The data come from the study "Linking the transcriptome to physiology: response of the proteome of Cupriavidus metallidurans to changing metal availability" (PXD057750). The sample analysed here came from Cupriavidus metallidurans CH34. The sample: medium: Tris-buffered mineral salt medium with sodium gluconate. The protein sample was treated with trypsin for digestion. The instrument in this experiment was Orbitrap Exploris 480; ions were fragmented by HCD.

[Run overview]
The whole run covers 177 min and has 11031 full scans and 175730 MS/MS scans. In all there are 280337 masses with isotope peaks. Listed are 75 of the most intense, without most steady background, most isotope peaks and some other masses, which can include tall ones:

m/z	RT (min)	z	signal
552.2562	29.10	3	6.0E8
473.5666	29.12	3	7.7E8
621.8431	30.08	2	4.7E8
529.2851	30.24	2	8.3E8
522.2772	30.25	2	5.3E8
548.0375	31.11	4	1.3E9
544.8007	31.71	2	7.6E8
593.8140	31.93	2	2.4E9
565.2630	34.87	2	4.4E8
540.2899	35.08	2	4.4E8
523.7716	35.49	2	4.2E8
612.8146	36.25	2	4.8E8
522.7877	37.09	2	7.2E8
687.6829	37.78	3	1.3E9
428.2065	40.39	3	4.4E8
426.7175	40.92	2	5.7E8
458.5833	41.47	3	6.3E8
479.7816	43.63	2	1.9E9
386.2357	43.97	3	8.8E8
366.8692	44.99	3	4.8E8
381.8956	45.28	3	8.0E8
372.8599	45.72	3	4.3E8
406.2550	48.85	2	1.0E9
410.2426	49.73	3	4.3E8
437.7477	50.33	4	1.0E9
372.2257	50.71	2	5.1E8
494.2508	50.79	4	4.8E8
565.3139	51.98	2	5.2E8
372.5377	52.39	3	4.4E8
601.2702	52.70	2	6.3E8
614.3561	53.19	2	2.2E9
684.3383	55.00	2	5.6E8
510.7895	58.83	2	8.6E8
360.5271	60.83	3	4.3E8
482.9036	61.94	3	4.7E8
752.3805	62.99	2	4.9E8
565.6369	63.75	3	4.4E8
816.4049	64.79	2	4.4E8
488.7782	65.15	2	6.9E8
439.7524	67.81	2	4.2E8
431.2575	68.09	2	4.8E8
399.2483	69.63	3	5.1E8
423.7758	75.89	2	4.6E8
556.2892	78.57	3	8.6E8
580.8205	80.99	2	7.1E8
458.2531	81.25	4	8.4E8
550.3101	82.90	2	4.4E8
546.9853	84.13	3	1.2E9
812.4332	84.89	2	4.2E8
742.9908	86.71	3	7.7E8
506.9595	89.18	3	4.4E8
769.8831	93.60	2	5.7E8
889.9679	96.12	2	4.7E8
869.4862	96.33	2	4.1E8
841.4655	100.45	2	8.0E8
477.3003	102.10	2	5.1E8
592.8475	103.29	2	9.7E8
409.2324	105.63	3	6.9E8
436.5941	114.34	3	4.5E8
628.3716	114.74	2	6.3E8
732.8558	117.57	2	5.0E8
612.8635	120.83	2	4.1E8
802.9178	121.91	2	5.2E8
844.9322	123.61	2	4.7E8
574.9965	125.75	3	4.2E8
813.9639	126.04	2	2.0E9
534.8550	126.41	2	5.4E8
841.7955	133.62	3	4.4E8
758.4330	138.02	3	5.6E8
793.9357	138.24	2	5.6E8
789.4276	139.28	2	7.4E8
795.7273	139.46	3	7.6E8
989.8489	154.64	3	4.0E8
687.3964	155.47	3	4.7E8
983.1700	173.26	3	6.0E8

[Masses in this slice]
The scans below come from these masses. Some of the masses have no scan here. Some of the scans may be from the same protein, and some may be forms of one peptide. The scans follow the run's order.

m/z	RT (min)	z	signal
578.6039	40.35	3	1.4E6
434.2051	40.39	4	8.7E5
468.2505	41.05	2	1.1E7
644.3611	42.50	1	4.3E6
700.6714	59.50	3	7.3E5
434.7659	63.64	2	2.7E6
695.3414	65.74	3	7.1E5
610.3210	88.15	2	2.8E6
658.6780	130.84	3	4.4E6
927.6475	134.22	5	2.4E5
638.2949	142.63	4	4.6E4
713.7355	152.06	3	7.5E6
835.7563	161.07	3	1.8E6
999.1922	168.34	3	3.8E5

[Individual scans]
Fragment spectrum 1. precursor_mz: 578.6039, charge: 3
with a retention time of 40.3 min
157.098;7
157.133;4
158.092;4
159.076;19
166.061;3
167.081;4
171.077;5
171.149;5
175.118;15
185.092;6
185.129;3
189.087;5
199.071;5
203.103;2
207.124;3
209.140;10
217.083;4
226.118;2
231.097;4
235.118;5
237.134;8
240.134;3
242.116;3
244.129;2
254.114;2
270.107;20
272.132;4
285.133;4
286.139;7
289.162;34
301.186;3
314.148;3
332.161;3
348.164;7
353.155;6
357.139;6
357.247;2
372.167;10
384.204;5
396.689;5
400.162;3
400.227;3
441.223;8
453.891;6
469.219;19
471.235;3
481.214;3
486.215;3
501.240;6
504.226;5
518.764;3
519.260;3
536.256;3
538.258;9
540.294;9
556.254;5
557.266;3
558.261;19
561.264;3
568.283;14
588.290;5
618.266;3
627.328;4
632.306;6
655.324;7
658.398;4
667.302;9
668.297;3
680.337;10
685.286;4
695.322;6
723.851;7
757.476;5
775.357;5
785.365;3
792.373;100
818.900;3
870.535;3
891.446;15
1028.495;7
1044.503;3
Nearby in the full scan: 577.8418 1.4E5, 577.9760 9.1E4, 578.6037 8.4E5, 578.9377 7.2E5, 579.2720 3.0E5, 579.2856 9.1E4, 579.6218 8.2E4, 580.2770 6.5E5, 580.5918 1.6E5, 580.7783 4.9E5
Annotation: 792.37 is y7 | 289.16 is y2 | 270.11 is b3-H2O | 469.22 is int. PSFH | 558.26 is y5 | 159.08 is b2 | 175.12 is y1 | 891.45 is y8 | 568.28 is int. PSFHV | 209.14 is int. HV-CO | 680.34 is y12^2 | 372.17 is int. SFH | 237.13 is int. HV | 348.16 is y6^2 | 1028.50 is y9 | 723.85 is y13^2 | 157.10 is int. SP-CO | 501.24 is y4 | 185.09 is int. SP | 695.32 is y6 | 357.14 is b4-H2O | 775.36 is y7-NH3 | 384.20 is int. FHV | 588.29 is y10^2 | 235.12 is int. PH | 189.09 is int. ES-CO | 396.69 is y7^2 | 199.07 is int. ES-H2O | 217.08 is int. ES | 158.09 is y1-NH3 | 272.13 is y2-NH3 | 231.10 is int. TE | 167.08 is int. SP-H2O | 285.13 is int. FH | 471.24 is int. SFHV | 332.16 is int. PSF | 618.27 is int. PHGPDN | 242.12 is y4-H2O^2 | 314.15 is int. PSF-H2O | 207.12 is int. PH-CO | 203.10 is int. TE-CO
Possible identities:
1. GTESPSFHVPHGPDNR: high

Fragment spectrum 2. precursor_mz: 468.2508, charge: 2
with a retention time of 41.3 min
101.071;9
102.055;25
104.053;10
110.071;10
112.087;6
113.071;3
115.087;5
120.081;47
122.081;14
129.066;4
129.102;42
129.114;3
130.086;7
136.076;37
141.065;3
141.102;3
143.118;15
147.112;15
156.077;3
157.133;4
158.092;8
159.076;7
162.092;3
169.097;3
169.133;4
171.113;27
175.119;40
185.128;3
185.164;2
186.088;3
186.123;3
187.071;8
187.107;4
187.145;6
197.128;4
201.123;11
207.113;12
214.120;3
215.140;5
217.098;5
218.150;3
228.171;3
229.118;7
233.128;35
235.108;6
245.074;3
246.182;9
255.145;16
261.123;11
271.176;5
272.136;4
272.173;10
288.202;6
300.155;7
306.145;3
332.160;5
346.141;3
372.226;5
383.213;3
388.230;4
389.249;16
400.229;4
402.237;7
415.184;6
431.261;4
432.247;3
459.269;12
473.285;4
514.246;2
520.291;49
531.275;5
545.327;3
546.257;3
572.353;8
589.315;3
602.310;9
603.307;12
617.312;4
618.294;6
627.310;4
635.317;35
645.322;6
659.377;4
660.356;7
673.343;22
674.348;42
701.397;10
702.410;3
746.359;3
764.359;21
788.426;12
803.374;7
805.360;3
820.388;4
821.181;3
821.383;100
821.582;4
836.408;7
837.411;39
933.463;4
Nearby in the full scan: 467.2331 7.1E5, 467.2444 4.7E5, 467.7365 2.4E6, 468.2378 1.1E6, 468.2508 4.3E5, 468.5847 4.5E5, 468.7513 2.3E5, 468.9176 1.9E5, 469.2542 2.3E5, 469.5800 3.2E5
Annotation: 120.08 is immonium F | 175.12 is y1 | 102.06 is immonium E | 459.27 is y4 | 788.43 is y7 | 207.11 is a2 | 701.40 is y6 | 572.35 is y5 | 158.09 is y1-NH3 | 112.09 is immonium R-NH3 | 235.11 is b2 | 217.10 is b2-H2O | 388.23 is y3 | 272.14 is y2-NH3 | 346.14 is b3-H2O | 129.11 is immonium R
Possible identities:
1. FSELAVNR: high

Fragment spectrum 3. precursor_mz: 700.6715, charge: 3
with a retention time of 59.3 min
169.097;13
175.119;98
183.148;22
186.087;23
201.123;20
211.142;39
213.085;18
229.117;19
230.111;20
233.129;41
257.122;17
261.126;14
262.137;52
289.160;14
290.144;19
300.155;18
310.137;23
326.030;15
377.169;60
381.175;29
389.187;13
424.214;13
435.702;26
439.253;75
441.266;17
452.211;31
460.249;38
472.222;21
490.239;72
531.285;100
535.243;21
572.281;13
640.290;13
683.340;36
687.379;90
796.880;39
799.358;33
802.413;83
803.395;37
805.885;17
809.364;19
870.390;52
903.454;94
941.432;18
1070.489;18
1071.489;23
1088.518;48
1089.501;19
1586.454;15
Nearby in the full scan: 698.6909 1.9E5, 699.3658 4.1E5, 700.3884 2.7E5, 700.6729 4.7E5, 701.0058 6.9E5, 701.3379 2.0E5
Annotation: 531.29 is y5 | 175.12 is y1 | 903.45 is y9 | 687.38 is y7 | 802.41 is y8 | 490.24 is b4 | 870.39 is b8 | 1088.52 is y11 | 233.13 is a2 | 796.88 is y17-H2O^2 | 460.25 is y4 | 799.36 is b7 | 452.21 is int. PPDAA | 381.18 is int. PPDA | 1071.49 is y11-NH3 | 310.14 is int. PPD | 186.09 is int. GQ | 472.22 is b4-H2O | 230.11 is int. QT | 290.14 is y2 | 213.09 is int. PD | 941.43 is b9 | 257.12 is int. AGQ | 805.89 is y17^2 | 261.13 is b2 | 389.19 is b3 | 424.21 is int. QTPP
Possible identities:
1. M(+15.99)LQTPPDAAAGQTDGVAAVDR: high

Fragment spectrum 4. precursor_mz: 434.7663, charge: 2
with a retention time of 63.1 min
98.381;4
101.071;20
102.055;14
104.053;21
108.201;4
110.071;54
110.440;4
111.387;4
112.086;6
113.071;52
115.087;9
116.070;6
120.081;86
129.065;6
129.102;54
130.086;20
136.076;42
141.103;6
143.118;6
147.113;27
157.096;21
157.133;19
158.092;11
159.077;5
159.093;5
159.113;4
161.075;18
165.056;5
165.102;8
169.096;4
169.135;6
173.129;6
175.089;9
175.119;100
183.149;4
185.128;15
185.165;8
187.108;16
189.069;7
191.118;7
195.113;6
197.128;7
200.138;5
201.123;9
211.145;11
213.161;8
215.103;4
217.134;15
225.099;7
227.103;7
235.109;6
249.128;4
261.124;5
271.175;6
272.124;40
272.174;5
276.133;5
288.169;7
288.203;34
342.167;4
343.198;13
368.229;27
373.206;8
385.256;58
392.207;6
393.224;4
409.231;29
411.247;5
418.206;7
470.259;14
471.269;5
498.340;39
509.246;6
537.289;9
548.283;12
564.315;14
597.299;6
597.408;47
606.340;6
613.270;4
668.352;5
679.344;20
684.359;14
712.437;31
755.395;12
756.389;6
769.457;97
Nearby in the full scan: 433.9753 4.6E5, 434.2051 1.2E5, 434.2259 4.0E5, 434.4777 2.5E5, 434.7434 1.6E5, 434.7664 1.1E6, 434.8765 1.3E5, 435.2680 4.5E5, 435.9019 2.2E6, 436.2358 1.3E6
Annotation: 175.12 is y1 | 769.46 is y7 | 385.26 is y3 | 129.10 is a2 | 597.41 is y5 | 272.12 is b3 | 498.34 is y4 | 288.20 is y2 | 712.44 is y6 | 368.23 is y3-NH3 | 157.10 is b2 | 158.09 is y1-NH3 | 271.18 is y2-NH3 | 112.09 is immonium R-NH3
Possible identities:
1. VGDVLPLR: high

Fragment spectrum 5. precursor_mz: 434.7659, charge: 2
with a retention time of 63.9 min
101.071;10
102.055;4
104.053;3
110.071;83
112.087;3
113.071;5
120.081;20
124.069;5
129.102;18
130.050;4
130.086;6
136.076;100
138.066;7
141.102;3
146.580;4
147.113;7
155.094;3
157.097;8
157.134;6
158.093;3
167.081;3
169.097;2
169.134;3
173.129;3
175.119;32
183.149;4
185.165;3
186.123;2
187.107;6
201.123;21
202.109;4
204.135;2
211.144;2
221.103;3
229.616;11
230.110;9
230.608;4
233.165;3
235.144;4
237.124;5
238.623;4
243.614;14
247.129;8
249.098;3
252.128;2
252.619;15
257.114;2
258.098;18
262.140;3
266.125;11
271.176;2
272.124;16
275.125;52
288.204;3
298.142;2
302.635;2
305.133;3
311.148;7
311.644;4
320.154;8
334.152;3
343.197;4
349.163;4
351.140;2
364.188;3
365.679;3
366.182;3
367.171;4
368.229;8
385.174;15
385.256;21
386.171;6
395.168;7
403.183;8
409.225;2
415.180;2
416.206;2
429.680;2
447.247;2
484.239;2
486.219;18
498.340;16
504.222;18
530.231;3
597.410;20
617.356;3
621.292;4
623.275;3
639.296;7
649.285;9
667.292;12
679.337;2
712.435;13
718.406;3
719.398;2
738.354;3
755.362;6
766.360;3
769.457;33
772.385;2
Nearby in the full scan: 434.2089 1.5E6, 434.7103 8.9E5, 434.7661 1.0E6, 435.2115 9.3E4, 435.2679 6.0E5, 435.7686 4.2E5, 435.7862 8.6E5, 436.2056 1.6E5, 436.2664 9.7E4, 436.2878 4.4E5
The same precursor as scan 4. Shared peaks include that scan's b3, y1, y2, y3, y4, y5, y6 and y7.
Annotation: 769.46 is y7 | 175.12 is y1 | 385.26 is y3 | 597.41 is y5 | 129.10 is a2 | 498.34 is y4 | 272.12 is b3 | 712.44 is y6 | 368.23 is y3-NH3 | 157.10 is b2 | 158.09 is y1-NH3 | 288.20 is y2 | 112.09 is immonium R-NH3 | 271.18 is y2-NH3
Possible identities:
1. VGDVLPLR: high

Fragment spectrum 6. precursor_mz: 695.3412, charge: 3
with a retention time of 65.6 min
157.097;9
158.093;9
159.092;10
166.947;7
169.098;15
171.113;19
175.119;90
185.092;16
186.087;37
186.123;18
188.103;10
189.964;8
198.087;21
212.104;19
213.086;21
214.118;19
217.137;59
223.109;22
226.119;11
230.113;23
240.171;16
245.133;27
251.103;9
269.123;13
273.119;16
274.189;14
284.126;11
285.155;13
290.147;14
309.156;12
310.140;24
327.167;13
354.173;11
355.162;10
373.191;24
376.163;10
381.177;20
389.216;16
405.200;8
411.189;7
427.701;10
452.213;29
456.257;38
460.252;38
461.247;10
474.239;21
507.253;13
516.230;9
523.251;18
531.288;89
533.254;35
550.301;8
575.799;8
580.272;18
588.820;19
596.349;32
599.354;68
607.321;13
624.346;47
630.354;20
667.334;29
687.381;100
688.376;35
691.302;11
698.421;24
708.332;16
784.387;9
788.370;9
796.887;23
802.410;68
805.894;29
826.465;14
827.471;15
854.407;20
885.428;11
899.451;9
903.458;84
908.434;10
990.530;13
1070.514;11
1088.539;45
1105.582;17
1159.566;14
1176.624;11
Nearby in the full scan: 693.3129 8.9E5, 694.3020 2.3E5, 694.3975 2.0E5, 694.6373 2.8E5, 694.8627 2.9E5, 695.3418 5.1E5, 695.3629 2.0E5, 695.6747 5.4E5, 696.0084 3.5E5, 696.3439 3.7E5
Against scan 3, the neutral mass is about 15.99 Da lighter. The peaks in common include that scan's y2, y4, y5, y7, y8, y9, y11 and y17^2. Shifted by that mass: scan 3's b2 to 245.13, b3 to 373.19, b4 to 474.24, b8 to 854.41.
Annotation: 687.38 is y7 | 175.12 is y1 | 531.29 is y5 | 903.46 is y9 | 802.41 is y8 | 217.14 is a2 | 1088.54 is y11 | 460.25 is y4 | 186.09 is int. GQ | 805.89 is y17^2 | 452.21 is int. PPDAA | 245.13 is b2 | 310.14 is int. PPD | 373.19 is b3 | 230.11 is int. QT | 796.89 is y17-H2O^2 | 474.24 is b4 | 213.09 is int. PD | 854.41 is b8 | 630.35 is y6 | 381.18 is int. PPDA | 212.10 is int. QT-H2O | 214.12 is int. AAA | 171.11 is int. VA | 523.25 is int. PPDAAA | 185.09 is int. PD-CO | 273.12 is y2-NH3 | 389.22 is y3 | 1159.57 is y12 | 290.15 is y2 | 327.17 is int. QTP | 507.25 is y10-H2O^2 | 309.16 is int. QTP-H2O | 1070.51 is y11-H2O | 284.13 is int. PDA | 355.16 is int. PDAA | 908.43 is b9-NH3 | 158.09 is y1-NH3 | 784.39 is y8-H2O | 157.10 is int. GV | 411.19 is int. TPPD
Possible identities:
1. MLQTPPDAAAGQTDGVAAVDR: high

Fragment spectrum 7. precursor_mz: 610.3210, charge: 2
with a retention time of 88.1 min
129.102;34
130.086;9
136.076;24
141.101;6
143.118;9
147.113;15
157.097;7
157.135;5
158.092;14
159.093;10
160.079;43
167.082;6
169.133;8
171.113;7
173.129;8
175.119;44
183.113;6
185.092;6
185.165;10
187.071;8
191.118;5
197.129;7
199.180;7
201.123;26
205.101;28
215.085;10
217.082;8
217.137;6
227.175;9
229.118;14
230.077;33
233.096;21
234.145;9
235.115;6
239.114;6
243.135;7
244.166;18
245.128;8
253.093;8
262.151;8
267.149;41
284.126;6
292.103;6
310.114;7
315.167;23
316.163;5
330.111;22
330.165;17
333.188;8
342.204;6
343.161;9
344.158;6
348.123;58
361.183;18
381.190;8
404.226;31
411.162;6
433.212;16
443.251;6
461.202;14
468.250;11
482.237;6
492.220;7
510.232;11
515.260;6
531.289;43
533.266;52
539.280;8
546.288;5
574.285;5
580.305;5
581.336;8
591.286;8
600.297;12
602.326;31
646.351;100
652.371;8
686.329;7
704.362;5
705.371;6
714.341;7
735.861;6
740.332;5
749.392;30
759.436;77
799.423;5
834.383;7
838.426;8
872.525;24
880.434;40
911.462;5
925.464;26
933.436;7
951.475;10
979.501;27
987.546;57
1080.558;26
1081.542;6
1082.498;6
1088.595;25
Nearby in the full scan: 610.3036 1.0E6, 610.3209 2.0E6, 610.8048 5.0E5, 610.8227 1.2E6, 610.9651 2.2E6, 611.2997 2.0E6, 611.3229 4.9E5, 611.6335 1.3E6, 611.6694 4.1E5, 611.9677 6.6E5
Annotation: 646.35 is y6 | 759.44 is y7 | 348.12 is b3 | 987.55 is y9 | 533.27 is y5 | 175.12 is y1 | 404.23 is y4 | 205.10 is a2 | 201.12 is int. DL-CO | 1088.60 is y10 | 872.53 is y8 | 315.17 is y6-NH3^2 | 330.11 is b3-H2O | 233.10 is b2 | 330.17 is int. TDL | 433.21 is a4 | 229.12 is int. DL | 461.20 is b4 | 158.09 is y1-NH3 | 215.09 is b2-H2O | 227.18 is int. LL | 217.08 is int. TD | 245.13 is y2-NH3 | 333.19 is y3 | 262.15 is y2 | 199.18 is int. LL-CO | 243.14 is int. LE | 443.25 is int. TDLL | 342.20 is int. DLL | 515.26 is y5-H2O | 574.29 is b5 | 316.16 is y3-NH3
Possible identities:
1. MTDLLLEAASR: high
Likely co-fragmented peptide: GGDIVGDHTVMFAGIGER, charge 3, m/z 610.97; its peaks: 230.08 is b3 | 343.16 is b4 | 361.18 is y3 | 531.29 is y5 | 602.33 is y6 | 749.39 is y7 | 880.43 is y8 | 979.50 is y9 | 1080.56 is y10 | 1082.50 is b11

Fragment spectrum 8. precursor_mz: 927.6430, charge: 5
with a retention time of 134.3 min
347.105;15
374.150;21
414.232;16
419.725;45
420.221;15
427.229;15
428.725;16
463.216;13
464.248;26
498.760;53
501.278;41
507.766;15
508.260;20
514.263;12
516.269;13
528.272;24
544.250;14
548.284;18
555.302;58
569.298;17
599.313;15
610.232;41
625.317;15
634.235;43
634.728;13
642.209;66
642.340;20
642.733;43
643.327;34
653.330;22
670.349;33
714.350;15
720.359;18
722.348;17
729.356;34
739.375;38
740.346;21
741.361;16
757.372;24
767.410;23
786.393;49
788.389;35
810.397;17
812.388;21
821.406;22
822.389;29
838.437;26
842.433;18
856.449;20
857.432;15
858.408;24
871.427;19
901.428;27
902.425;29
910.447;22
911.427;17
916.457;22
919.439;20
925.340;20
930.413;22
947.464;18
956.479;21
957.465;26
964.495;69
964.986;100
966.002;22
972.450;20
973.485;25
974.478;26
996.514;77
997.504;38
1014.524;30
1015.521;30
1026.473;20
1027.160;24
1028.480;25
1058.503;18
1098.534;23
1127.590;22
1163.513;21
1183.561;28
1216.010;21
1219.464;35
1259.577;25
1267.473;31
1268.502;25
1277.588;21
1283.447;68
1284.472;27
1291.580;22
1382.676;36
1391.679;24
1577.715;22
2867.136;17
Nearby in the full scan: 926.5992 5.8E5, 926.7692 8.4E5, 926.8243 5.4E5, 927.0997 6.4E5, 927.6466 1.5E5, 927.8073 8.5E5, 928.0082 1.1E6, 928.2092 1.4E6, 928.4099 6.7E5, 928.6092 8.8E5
Annotation: nothing assigned
Possible identities: unidentified

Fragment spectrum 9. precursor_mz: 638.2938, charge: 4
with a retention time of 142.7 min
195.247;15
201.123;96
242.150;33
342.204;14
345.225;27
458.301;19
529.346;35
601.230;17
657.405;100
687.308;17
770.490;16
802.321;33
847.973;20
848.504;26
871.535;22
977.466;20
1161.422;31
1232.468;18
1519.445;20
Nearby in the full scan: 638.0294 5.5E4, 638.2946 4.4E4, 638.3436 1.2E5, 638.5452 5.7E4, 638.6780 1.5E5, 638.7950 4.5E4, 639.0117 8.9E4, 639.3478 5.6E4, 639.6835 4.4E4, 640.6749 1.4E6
Annotation: 201.12 is a2 | 802.32 is y7 | 1161.42 is y10 | 1232.47 is y11 | 687.31 is y6 | 342.20 is b3
Possible identities:
1. DLLALAHDIENLADDEDC(+57.02)SGHAR: low

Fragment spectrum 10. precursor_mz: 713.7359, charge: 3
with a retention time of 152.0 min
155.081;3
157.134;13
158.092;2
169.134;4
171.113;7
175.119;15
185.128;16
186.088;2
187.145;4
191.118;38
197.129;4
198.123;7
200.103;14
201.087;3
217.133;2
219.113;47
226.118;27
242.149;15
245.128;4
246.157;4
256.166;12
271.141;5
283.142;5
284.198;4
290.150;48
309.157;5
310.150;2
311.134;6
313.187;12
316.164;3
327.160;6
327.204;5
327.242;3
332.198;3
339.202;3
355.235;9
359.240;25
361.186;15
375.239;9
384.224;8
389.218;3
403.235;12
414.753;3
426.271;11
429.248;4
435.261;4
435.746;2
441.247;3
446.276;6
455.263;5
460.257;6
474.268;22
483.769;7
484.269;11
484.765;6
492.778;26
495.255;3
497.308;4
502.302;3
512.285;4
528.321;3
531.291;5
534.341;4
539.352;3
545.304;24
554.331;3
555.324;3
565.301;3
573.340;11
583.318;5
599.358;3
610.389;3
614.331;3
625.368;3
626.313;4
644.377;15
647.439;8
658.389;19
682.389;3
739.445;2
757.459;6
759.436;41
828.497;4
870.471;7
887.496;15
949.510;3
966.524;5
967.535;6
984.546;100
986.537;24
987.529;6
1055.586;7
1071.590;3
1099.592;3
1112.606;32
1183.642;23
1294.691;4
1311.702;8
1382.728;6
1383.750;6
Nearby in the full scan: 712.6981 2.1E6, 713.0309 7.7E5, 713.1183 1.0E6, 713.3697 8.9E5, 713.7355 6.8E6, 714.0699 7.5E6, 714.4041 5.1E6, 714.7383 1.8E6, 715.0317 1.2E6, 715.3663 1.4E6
Annotation: 984.55 is y9 | 290.15 is b3 | 219.11 is b2 | 759.44 is y7 | 191.12 is a2 | 1112.61 is y11 | 226.12 is int. PQ | 492.78 is y9^2 | 359.24 is y3 | 545.30 is y5 | 1183.64 is y12 | 474.27 is b5 | 658.39 is y6 | 185.13 is int. AI | 644.38 is b7 | 175.12 is y1 | 242.15 is int. AVA | 887.50 is y8 | 200.10 is int. AQ | 157.13 is int. AI-CO | 256.17 is int. AIA | 403.24 is b4 | 313.19 is int. LAQ | 484.27 is y9-NH3^2 | 573.34 is b6 | 355.24 is int. AIAV | 375.24 is a4 | 384.22 is int. ALAQ | 1311.70 is y13 | 171.11 is int. AV | 198.12 is int. PQ-CO | 870.47 is y8-NH3 | 483.77 is y9-H2O^2 | 1055.59 is y10 | 1382.73 is y14 | 757.46 is b8 | 446.28 is a5 | 271.14 is int. AQA | 583.32 is y12-H2O^2 | 284.20 is int. IAV | 246.16 is y2 | 828.50 is b9 | 626.31 is int. PQTLAD | 555.32 is b6-H2O | 332.20 is int. FAI | 158.09 is y1-NH3 | 739.45 is b8-H2O
Possible identities:
1. AFAIAVALAQAGAPQTLADLAR: high

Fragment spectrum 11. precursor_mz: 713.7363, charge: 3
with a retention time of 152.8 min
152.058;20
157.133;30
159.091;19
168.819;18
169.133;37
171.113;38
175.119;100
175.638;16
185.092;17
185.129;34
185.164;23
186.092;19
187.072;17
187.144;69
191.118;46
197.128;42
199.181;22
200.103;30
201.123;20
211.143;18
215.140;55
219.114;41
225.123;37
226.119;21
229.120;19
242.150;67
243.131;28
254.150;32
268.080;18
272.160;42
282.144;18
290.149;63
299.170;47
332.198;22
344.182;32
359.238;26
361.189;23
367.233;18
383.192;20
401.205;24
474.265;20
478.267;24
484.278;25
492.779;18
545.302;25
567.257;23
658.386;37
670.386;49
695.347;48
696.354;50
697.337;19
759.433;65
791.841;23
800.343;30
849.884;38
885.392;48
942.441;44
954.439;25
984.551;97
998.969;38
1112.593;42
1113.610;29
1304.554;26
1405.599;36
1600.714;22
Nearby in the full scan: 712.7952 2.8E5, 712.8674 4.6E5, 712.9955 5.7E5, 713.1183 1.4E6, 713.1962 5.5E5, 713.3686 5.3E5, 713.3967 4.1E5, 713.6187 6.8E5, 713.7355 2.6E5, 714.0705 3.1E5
The same precursor as scan 10. Recurring here: scan 10's y1, y3, y5, y6, y7, y9, y9^2 and y11.
Annotation: 175.12 is y1 | 984.55 is y9 | 242.15 is int. AVA | 759.43 is y7 | 290.15 is b3 | 191.12 is a2 | 1112.59 is y11 | 219.11 is b2 | 658.39 is y6 | 200.10 is int. AGA | 359.24 is y3 | 545.30 is y5 | 332.20 is int. FAI | 226.12 is int. GAP | 474.27 is b5 | 229.12 is y4-NH3^2 | 492.78 is y9^2
Possible identities:
1. AFAIAVALAQAGAPQTLADLAR: fairly high

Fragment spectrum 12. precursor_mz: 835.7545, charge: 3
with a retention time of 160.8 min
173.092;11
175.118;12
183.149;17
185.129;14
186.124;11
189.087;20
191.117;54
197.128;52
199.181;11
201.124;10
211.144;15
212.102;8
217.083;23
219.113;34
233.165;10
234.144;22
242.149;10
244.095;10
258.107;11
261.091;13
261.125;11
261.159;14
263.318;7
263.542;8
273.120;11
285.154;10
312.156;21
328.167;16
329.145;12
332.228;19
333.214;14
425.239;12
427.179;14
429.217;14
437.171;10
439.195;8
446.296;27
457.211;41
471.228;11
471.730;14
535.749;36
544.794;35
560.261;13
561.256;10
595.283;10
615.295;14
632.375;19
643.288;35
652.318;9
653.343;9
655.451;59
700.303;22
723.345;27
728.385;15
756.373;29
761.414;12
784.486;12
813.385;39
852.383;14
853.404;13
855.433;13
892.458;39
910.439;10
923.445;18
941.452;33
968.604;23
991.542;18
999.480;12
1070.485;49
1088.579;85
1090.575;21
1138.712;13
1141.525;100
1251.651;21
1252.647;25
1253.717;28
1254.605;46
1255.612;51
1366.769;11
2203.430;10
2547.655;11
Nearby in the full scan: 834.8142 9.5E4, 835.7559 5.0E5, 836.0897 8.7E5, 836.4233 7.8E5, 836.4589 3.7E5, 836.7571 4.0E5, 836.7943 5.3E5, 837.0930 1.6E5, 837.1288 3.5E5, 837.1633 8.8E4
Annotation: 1141.53 is b11 | 1088.58 is y9 | 191.12 is a2 | 197.13 is int. PV | 1255.61 is b12 M+1 | 1070.49 is b10 | 1254.61 is b12 | 457.21 is int. PVME | 892.46 is y7 | 813.39 is b8 | 535.75 is b10^2 | 643.29 is b6 | 544.79 is y9^2 | 219.11 is b2 | 941.45 is b9 | 756.37 is int. PVMEWL | 446.30 is y4 | 1252.65 is y10 M+1 | 234.14 is y2 | 700.30 is b7 | 1251.65 is y10 | 632.38 is y5 | 991.54 is y8 | 923.45 is b9-H2O | 328.17 is int. PVM | 185.13 is int. AI | 333.21 is y3 | 261.09 is int. ME | 761.41 is y6 | 329.15 is int. QEA | 261.13 is int. YP | 471.23 is b9^2 | 258.11 is int. QE | 242.15 is int. LQ
Possible identities:
1. AFEASHGLQEAIYPVMEWLVSK: high

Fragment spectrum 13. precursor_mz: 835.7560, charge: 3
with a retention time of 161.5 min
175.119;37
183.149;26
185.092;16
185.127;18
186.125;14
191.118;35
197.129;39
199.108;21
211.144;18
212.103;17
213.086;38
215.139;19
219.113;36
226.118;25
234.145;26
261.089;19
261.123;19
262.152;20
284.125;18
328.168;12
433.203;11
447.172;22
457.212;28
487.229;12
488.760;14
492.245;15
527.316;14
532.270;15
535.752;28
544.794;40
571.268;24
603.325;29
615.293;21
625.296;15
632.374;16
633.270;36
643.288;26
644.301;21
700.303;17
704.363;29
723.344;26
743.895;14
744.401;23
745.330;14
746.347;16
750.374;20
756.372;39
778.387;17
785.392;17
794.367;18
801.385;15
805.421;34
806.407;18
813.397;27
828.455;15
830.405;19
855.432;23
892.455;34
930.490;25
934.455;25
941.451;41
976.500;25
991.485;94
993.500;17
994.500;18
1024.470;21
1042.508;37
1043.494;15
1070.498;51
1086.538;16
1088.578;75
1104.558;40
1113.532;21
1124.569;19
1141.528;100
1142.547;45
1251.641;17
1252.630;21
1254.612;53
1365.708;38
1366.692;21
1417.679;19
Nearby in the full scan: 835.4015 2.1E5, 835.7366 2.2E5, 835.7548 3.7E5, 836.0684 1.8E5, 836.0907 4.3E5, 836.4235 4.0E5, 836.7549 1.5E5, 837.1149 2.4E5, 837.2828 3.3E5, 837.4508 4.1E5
Same precursor as scan 12. Shared peaks include that scan's b11, b12, y2, y5, y7, y9, y9^2 and y10.
Annotation: 1141.53 is b11 | 1088.58 is y9 | 1254.61 is b12 | 1070.50 is b10 | 941.45 is b9 | 544.79 is y9^2 | 756.37 is int. PVMEWL | 219.11 is b2 | 191.12 is a2 | 892.46 is y7 | 457.21 is int. PVME | 535.75 is b10^2 | 813.40 is b8 | 643.29 is b6 | 234.15 is y2 | 571.27 is b11^2 | 744.40 is y6-NH3 | 447.17 is int. MEW | 1113.53 is a11 | 615.29 is a6 | 1417.68 is b13 | 215.14 is y4-NH3^2 | 785.39 is a8 | 1251.64 is y10 | 700.30 is b7 | 632.37 is y5 | 328.17 is int. PVM
Possible identities:
1. AFEASHGLQEAIYPVMEWLVSK: high
Likely co-fragmented peptide: YGFWTLPAGFMEIGETTAQAASR, charge 3, m/z 835.40; its peaks: 175.12 is y1 | 262.15 is y2 | 603.33 is y6 | 805.42 is y8 | 934.46 is y9 | 991.49 is y10

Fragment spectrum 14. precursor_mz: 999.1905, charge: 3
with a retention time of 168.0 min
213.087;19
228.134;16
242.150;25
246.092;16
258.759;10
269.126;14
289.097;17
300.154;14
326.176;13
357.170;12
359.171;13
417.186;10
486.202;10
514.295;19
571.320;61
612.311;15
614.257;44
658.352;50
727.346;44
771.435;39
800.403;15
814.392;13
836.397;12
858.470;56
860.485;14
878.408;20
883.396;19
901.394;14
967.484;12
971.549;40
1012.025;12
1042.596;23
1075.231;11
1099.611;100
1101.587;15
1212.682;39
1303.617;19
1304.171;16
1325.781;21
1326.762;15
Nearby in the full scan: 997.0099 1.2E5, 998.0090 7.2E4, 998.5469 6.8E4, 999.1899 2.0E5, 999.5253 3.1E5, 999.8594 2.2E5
Annotation: 1099.61 is y11 | 571.32 is y5 | 858.47 is y8 | 658.35 is y6 | 727.35 is b7 | 614.26 is b6 | 971.55 is y9 | 1212.68 is y12 | 771.44 is y7 | 242.15 is int. GAI | 1042.60 is y10 | 1325.78 is y13 | 213.09 is b2 | 514.30 is y4 | 883.40 is b9-H2O | 289.10 is int. C(+57.02)GA | 269.13 is int. PGN | 359.17 is int. FGPG | 326.18 is b3 | 486.20 is b4
Possible identities:
1. DPLC(+57.02)GAISSPVFGPGNTLLGALSLSGPLER: high

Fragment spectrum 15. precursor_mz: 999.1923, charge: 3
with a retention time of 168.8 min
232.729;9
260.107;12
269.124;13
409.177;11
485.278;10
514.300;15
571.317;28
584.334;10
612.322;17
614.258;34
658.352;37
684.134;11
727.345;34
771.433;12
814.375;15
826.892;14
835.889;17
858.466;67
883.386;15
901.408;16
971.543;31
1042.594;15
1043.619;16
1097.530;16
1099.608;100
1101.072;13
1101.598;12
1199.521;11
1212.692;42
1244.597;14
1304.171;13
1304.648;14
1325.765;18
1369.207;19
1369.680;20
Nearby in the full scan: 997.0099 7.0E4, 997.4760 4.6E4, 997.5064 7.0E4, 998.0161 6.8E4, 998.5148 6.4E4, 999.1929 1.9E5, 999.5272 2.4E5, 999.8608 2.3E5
Same precursor as scan 14. Recurring here: that scan's y6, y7, y8, y9, y10, y11, y12 and y13.
Annotation: 1099.61 is y11 | 858.47 is y8 | 1212.69 is y12 | 658.35 is y6 | 614.26 is b6 | 727.35 is b7 | 971.54 is y9 | 571.32 is y5 | 1325.77 is y13 | 901.41 is b9 | 1097.53 is b11 | 814.38 is b8 | 883.39 is b9-H2O | 514.30 is y4 | 1042.59 is y10 | 1244.60 is b12 | 269.12 is int. PGN | 771.43 is y7
Possible identities:
1. DPLC(+57.02)GAISSPVFGPGNTLLGALSLSGPLER: high

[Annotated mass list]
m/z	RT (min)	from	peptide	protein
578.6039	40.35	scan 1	GTESPSFHVPHGPDNR	Transcriptional regulator, IclR family (Q1LEX9)
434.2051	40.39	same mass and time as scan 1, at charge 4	GTESPSFHVPHGPDNR	Transcriptional regulator, IclR family (Q1LEX9)
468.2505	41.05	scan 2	FSELAVNR	Transcriptional regulator, IclR family (Q1LEX9)
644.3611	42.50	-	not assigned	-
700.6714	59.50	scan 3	M(+15.99)LQTPPDAAAGQTDGVAAVDR	Transcriptional regulator, IclR family (Q1LEX9)
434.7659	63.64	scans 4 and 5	VGDVLPLR	Transcriptional regulator, IclR family (Q1LEX9)
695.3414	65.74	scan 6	MLQTPPDAAAGQTDGVAAVDR	Transcriptional regulator, IclR family (Q1LEX9)
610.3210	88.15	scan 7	MTDLLLEAASR	Transcriptional regulator, IclR family (Q1LEX9)
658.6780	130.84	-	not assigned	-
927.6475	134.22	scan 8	not assigned	-
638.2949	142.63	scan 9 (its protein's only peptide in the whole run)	DLLALAHDIENLADDEDC(+57.02)SGHAR (uncertain)	Transcriptional regulator, MerR/CueR family domain protein (Q1LFW9), if the peptide is right (rests on one peptide)
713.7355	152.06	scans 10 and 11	AFAIAVALAQAGAPQTLADLAR	Transcriptional regulator, IclR family (Q1LEX9)
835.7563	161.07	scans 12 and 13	AFEASHGLQEAIYPVMEWLVSK	Transcriptional regulator, IclR family (Q1LEX9)
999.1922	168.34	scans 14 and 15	DPLC(+57.02)GAISSPVFGPGNTLLGALSLSGPLER	Transcriptional regulator, IclR family (Q1LEX9)

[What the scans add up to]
- Scans 1, 2, 3, 4, 5, 6, 7, 10, 11, 12, 13, 14 and 15: 8 peptides of Transcriptional regulator, IclR family (Rmet_4432, Q1LEX9). These scans cover residues 83-125, 167-204, 222-229 and 261-309 of its 334 residues.